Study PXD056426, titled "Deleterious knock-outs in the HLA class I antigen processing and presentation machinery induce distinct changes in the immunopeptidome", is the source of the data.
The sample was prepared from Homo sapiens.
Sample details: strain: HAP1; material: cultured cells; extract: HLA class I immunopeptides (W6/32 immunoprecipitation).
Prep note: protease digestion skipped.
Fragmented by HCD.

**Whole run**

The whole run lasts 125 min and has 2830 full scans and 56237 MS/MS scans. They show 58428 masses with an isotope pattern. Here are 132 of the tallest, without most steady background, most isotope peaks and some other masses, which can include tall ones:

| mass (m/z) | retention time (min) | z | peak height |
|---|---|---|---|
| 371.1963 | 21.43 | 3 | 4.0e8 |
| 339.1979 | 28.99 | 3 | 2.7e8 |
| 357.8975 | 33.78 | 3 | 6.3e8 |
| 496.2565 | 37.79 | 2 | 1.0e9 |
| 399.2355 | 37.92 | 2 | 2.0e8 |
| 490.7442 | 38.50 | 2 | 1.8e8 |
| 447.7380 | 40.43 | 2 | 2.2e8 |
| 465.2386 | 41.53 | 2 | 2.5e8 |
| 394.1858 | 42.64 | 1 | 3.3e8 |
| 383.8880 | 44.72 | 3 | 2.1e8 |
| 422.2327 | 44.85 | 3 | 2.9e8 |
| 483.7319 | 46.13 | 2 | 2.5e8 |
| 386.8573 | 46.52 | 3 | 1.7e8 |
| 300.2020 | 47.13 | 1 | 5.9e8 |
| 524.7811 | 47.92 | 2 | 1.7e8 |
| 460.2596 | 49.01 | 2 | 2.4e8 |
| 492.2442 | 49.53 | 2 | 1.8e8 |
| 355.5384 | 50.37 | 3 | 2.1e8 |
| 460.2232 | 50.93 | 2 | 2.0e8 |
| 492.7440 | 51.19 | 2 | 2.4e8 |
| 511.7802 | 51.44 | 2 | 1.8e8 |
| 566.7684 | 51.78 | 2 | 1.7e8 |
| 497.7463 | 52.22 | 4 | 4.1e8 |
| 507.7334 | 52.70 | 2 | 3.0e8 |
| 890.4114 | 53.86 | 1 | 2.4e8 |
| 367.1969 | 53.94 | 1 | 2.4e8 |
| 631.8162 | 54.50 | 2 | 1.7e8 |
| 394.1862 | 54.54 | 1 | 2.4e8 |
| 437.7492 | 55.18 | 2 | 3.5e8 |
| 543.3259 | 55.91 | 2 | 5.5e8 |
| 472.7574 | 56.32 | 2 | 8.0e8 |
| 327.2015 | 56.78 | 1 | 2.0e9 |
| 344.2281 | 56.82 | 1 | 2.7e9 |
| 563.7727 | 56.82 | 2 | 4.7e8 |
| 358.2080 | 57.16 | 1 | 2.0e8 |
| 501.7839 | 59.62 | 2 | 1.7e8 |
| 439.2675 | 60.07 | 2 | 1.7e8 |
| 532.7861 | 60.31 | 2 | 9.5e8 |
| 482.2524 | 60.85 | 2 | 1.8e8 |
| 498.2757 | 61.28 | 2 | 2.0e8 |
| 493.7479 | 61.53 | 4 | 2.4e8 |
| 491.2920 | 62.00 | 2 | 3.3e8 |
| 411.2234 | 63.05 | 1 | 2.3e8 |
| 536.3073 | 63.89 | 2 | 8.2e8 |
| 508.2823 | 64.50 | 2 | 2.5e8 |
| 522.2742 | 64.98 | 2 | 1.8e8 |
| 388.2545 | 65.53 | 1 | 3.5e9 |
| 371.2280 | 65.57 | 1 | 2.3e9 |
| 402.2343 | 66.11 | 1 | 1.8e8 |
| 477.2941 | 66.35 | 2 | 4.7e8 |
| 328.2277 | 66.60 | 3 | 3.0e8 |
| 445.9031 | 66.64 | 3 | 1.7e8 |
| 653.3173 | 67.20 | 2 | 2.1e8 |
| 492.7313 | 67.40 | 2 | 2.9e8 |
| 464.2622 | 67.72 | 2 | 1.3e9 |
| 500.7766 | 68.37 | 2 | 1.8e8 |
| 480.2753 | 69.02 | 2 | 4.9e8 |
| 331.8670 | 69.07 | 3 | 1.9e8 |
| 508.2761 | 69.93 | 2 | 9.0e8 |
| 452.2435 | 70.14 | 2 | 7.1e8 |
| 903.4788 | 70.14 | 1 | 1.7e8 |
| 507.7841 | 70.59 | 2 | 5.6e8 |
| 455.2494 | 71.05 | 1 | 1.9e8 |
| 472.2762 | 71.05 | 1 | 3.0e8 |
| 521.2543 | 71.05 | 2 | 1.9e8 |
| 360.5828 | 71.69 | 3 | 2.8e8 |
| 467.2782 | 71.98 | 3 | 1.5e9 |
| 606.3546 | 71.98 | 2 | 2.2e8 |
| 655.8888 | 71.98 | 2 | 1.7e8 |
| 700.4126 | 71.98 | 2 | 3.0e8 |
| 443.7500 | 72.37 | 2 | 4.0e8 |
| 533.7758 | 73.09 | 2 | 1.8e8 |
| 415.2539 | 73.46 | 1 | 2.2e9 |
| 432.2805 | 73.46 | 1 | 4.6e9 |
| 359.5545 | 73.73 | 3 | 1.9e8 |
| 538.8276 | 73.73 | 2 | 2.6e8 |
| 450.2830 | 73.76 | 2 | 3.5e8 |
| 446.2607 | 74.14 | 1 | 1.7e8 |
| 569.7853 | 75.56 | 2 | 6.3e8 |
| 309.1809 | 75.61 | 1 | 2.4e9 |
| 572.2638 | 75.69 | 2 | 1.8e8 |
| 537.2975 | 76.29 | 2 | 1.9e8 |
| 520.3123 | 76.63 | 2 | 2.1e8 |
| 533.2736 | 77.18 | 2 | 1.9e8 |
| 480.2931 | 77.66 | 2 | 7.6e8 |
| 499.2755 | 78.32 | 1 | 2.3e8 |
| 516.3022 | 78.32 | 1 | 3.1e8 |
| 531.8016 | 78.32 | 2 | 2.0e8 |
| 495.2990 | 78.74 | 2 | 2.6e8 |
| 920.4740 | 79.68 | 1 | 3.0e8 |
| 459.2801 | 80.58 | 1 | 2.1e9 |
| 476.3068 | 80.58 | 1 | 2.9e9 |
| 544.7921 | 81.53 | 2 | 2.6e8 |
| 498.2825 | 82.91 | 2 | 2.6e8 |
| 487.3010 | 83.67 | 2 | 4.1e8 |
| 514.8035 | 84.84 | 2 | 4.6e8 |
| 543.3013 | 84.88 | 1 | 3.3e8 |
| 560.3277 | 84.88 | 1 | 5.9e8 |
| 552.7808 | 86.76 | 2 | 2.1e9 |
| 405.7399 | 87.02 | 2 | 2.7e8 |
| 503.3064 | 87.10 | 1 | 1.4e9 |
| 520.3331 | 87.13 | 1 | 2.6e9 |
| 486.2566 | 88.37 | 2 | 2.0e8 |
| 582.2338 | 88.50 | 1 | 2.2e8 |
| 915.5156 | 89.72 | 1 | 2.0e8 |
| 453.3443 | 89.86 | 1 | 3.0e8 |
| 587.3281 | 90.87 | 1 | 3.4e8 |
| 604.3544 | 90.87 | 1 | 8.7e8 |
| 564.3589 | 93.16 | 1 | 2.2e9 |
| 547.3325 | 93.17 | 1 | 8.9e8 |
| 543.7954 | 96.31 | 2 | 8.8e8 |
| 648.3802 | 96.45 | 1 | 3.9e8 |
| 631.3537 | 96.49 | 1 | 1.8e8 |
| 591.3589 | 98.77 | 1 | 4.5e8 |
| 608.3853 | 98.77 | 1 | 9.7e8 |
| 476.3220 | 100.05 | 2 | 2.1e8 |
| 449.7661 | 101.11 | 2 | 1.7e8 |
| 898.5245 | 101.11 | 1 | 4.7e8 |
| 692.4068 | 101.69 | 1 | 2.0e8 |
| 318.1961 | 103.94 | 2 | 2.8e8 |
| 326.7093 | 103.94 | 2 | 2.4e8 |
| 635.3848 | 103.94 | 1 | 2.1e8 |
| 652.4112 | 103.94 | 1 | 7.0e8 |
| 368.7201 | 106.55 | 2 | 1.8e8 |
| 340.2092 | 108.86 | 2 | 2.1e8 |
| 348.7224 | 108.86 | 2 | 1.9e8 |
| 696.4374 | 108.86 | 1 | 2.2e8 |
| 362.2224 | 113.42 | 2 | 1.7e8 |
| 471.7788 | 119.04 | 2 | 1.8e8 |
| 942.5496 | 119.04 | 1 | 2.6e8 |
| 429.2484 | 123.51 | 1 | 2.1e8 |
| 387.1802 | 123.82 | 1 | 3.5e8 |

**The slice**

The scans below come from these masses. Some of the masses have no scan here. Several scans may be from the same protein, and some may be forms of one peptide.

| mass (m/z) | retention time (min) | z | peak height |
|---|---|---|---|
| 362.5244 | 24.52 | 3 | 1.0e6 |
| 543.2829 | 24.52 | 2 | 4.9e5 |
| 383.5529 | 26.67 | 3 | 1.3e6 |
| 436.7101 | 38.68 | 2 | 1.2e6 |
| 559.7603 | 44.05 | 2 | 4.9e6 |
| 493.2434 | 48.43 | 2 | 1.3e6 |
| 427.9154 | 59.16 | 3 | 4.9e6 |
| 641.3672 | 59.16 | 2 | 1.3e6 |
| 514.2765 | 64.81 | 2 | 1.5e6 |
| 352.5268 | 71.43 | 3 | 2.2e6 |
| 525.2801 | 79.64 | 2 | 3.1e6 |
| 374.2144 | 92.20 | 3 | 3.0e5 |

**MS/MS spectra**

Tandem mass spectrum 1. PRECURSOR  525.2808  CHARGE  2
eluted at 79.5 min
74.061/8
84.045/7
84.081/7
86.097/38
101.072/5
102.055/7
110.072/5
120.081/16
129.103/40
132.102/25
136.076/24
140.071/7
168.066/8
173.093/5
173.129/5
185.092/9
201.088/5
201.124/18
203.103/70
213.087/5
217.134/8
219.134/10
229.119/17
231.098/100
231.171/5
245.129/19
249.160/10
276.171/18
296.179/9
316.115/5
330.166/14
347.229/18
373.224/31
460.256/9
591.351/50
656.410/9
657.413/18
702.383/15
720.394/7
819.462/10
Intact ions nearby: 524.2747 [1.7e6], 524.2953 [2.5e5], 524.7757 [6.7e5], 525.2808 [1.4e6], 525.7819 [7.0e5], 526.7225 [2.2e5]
Interpretation: TEVEPFKSL, high
Explained peaks: 132.10 y1, 219.13 y2, 347.23 y3, 591.35 y5, 296.18 y5²⁺, 720.39 y6, 819.46 y7, 231.10 b2, 330.17 b3, 201.12 y2-H2O, 702.38 y6-H2O, 213.09 b2-H2O, 74.06 a1, 203.10 a2, 217.13 int PF-CO, 229.12 int EV, 245.13 int PF, 276.17 int FK, 373.22 int PFK, 460.26 int PFKS, 84.05 immonium E-H2O, 84.08 immonium K-NH3, 86.10 immonium L/I, 102.06 immonium E, 120.08 immonium F

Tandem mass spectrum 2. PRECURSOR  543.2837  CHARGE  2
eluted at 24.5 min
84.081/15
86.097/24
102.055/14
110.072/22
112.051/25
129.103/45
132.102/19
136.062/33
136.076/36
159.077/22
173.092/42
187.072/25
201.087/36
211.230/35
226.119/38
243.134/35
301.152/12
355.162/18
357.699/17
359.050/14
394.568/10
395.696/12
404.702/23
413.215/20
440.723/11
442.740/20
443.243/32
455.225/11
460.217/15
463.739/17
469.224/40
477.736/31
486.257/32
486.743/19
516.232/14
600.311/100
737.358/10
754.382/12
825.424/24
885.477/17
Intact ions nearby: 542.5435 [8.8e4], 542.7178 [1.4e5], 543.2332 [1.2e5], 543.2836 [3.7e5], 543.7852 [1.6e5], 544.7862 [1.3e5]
Interpretation: AEKRDPQEL, fairly high
Explained peaks: 132.10 y1, 486.26 y4, 885.48 y7, 443.24 y7²⁺, 201.09 b2, 600.31 b5, 825.42 b7, 413.22 b7²⁺, 477.74 b8²⁺, 243.13 y2-H2O, 404.70 b7-NH3²⁺, 173.09 a2, 226.12 int PQ, 355.16 int PQE, 84.08 immonium K-NH3, 86.10 immonium L/I, 102.06 immonium E

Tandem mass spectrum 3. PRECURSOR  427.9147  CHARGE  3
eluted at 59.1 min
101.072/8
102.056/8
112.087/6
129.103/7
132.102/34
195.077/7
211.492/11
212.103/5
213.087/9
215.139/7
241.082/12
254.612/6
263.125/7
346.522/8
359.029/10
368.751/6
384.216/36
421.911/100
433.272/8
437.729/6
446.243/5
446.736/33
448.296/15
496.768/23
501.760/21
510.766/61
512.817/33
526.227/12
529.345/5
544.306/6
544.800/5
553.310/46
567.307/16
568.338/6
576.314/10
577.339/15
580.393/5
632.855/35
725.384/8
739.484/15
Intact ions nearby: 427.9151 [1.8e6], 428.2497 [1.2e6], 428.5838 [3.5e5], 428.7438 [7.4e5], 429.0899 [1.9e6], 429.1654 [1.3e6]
Interpretation: QEERPIRQIL, high
Explained peaks: 132.10 y1, 529.35 y4, 739.48 y6, 448.30 y7²⁺, 512.82 y8²⁺, 577.34 y9²⁺, 568.34 y9-H2O²⁺, 241.08 b2-NH3, 526.23 b4-NH3, 263.13 b4-H2O²⁺, 446.24 b7-H2O²⁺, 446.74 b7-NH3²⁺, 510.77 b8-NH3²⁺, 567.31 b9-NH3²⁺, 101.07 a1, 421.91 p-H2O³⁺, 102.06 immonium E, 112.09 immonium R-NH3

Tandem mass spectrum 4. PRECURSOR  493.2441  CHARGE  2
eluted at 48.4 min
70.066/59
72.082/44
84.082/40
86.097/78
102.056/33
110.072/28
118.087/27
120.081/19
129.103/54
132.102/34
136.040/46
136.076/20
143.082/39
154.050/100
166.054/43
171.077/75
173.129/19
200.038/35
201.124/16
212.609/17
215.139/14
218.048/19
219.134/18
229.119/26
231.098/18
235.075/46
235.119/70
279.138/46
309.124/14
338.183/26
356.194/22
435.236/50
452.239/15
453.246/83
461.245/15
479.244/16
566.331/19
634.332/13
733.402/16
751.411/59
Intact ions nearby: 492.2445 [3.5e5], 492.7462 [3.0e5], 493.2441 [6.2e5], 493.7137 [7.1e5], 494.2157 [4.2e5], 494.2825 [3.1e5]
Interpretation: SM[Oxidation]GQLPHTV, high
Explained peaks: 118.09 y1, 219.13 y2, 356.19 y3, 453.25 y4, 566.33 y5, 751.41 y7, 235.08 b2, 201.12 y2-H2O, 338.18 y3-H2O, 435.24 y4-H2O, 733.40 y7-H2O, 171.08 b2-CH4SO, 461.25 p-CH4SO²⁺, 235.12 int PH, 70.07 immonium P, 72.08 immonium V, 86.10 immonium L/I, 110.07 immonium H

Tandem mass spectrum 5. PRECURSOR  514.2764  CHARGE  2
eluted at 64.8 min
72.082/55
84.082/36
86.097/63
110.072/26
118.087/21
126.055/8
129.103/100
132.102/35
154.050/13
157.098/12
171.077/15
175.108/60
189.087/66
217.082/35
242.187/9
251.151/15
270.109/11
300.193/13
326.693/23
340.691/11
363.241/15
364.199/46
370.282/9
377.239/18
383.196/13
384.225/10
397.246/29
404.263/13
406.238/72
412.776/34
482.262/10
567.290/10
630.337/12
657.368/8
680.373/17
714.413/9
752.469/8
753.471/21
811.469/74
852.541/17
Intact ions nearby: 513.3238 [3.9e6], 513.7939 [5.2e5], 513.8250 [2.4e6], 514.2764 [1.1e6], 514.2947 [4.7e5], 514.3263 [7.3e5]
Interpretation: SEPERPSIL, fairly high
Explained peaks: 132.10 y1, 714.41 y6, 811.47 y7, 406.24 y7²⁺, 217.08 b2, 189.09 a2, 567.29 int PERPS, 680.37 int PERPSI, 86.10 immonium L/I

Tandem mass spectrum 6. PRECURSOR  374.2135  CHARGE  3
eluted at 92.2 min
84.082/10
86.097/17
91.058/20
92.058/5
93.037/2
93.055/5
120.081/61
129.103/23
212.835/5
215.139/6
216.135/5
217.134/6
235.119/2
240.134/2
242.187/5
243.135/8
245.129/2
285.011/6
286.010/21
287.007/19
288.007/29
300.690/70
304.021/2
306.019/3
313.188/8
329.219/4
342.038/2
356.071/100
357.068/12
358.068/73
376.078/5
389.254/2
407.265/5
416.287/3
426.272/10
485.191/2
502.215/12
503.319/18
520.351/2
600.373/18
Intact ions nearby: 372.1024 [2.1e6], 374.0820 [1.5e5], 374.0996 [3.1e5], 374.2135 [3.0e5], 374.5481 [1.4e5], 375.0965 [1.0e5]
Interpretation: KEEDVLKFL, fairly high
Explained peaks: 407.27 y3, 520.35 y4, 502.22 b4, 389.25 y3-H2O, 503.32 y4-NH3, 240.13 b2-H2O, 485.19 b4-NH3, 84.08 immonium K-NH3, 86.10 immonium L/I, 120.08 immonium F

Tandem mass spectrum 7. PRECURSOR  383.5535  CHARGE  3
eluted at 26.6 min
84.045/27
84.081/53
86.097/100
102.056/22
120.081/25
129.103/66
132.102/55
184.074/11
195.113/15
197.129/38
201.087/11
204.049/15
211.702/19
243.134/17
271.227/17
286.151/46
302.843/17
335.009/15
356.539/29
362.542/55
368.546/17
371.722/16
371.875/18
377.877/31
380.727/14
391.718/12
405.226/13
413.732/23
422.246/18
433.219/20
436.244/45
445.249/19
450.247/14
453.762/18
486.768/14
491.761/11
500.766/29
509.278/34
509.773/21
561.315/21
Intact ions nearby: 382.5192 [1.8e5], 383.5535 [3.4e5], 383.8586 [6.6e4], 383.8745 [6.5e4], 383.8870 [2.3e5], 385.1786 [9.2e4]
Interpretation: REFKKAEQL, high
Explained peaks: 132.10 y1, 286.15 b2, 433.22 b3, 561.32 b4, 380.73 b6²⁺, 445.25 b7²⁺, 509.28 b8²⁺, 243.13 y2-NH3, 371.72 b6-H2O²⁺, 436.24 b7-H2O²⁺, 500.77 b8-NH3²⁺, 405.23 a3, 377.88 p-NH3³⁺, 201.09 int AE, 84.05 immonium E-H2O, 84.08 immonium K-NH3, 86.10 immonium L/I, 102.06 immonium E, 120.08 immonium F

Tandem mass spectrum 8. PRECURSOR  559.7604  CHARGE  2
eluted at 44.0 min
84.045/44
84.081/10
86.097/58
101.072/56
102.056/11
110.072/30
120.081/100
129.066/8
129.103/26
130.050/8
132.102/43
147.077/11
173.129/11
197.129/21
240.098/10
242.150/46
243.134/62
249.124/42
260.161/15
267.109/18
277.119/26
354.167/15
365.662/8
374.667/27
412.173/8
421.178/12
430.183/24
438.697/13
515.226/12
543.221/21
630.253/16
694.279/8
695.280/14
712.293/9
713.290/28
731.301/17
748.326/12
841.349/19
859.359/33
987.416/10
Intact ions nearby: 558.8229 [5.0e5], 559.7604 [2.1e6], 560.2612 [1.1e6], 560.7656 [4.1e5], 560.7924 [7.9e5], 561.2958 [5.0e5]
Interpretation: FEEHSTQQL, high
Explained peaks: 132.10 y1, 260.16 y2, 277.12 b2, 543.22 b4, 630.25 b5, 731.30 b6, 859.36 b7, 430.18 b7²⁺, 987.42 b8, 242.15 y2-H2O, 243.13 y2-NH3, 713.29 b6-H2O, 841.35 b7-H2O, 421.18 b7-H2O²⁺, 249.12 a2, 515.23 a4, 267.11 int EH, 84.05 immonium E-H2O, 86.10 immonium L/I, 101.07 immonium Q, 102.06 immonium E, 110.07 immonium H, 120.08 immonium F

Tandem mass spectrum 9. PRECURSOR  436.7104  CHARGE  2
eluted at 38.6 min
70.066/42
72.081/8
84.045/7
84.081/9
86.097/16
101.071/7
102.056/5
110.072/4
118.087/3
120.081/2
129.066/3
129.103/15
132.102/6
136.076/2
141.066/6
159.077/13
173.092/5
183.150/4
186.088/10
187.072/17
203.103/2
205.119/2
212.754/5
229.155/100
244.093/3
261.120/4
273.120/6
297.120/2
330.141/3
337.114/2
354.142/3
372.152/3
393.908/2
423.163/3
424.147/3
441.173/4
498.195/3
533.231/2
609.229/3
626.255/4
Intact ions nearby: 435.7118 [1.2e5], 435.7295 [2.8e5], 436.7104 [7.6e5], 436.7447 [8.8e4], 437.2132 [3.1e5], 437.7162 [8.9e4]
Interpretation: GEGQSGQPL, high
Explained peaks: 132.10 y1, 229.16 y2, 187.07 b2, 244.09 b3, 372.15 b4, 354.14 b4-H2O, 441.17 b5-H2O, 498.20 b6-H2O, 626.26 b7-H2O, 159.08 a2, 186.09 int GQ, 273.12 int GQS, 330.14 int GQSG, 70.07 immonium P, 84.05 immonium E-H2O, 86.10 immonium L/I, 101.07 immonium Q, 102.06 immonium E

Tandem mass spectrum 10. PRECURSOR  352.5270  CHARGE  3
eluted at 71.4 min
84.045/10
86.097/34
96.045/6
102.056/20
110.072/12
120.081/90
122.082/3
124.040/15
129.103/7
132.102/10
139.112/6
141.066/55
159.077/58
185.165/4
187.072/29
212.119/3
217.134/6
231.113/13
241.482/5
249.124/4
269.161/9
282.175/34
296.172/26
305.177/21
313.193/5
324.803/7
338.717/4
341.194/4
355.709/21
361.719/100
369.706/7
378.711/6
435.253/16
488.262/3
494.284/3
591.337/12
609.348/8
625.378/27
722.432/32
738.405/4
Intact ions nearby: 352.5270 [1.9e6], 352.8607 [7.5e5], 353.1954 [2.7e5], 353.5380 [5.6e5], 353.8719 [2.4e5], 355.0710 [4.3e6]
Interpretation: GEFPSRIHL, high
Explained peaks: 132.10 y1, 269.16 y2, 625.38 y5, 313.19 y5²⁺, 722.43 y6, 361.72 y6²⁺, 241.48 y6³⁺, 435.25 y7²⁺, 187.07 b2, 159.08 a2, 341.19 int PSR, 488.26 int FPSR, 494.28 int SRIH, 591.34 int PSRIH, 84.05 immonium E-H2O, 86.10 immonium L/I, 102.06 immonium E, 110.07 immonium H, 120.08 immonium F

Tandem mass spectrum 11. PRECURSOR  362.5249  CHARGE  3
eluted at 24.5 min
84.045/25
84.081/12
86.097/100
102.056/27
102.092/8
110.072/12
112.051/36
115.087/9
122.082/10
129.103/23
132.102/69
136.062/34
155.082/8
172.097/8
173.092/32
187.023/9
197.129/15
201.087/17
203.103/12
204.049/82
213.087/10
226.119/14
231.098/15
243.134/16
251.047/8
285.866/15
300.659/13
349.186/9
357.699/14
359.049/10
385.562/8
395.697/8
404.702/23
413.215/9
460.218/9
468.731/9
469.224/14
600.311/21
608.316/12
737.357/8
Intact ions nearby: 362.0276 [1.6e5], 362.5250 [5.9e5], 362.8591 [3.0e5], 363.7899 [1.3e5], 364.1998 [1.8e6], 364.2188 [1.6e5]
Same neutral mass as scan 2, in a different charge state and at about the same time. The peaks in common include scan 2's b2, b5, b7²⁺ and y1.
Interpretation: AEKRDPQEL, high
Explained peaks: 132.10 y1, 201.09 b2, 600.31 b5, 300.66 b5²⁺, 349.19 b6²⁺, 413.22 b7²⁺, 243.13 y2-H2O, 404.70 b7-NH3²⁺, 468.73 b8-H2O²⁺, 173.09 a2, 213.09 int DP, 226.12 int PQ, 84.05 immonium E-H2O, 84.08 immonium K-NH3, 86.10 immonium L/I, 102.06 immonium E

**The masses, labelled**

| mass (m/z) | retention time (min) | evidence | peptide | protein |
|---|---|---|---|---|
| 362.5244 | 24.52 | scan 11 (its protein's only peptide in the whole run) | AEKRDPQEL | SAP30BP (rests on one peptide) |
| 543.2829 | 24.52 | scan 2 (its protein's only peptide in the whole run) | AEKRDPQEL | SAP30BP (rests on one peptide) |
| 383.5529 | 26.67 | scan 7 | REFKKAEQL | APPBP2 |
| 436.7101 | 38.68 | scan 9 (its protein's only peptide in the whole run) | GEGQSGQPL | TRIM8 (rests on one peptide) |
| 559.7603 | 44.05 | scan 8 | FEEHSTQQL | CNNM1 |
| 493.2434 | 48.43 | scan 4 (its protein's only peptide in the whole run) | SM[Oxidation]GQLPHTV | TCF7 (rests on one peptide) |
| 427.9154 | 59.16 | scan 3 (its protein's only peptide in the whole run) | QEERPIRQIL | EIF3K (rests on one peptide) |
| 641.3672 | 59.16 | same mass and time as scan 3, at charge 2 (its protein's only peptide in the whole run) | QEERPIRQIL | EIF3K (rests on one peptide) |
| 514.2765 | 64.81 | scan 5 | SEPERPSIL | PRRC2C |
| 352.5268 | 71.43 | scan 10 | GEFPSRIHL | FBH1 |
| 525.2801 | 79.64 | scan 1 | TEVEPFKSL | CNNM1 |
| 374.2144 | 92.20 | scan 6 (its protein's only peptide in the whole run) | KEEDVLKFL | RPSA2 (or a close relative) (rests on one peptide) |

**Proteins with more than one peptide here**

- Scans 1 and 8: 2 peptides of Metal transporter CNNM1 (CNNM1, Q9NRU3). These scans cover residues 619-627 and 872-880 of its 951 residues.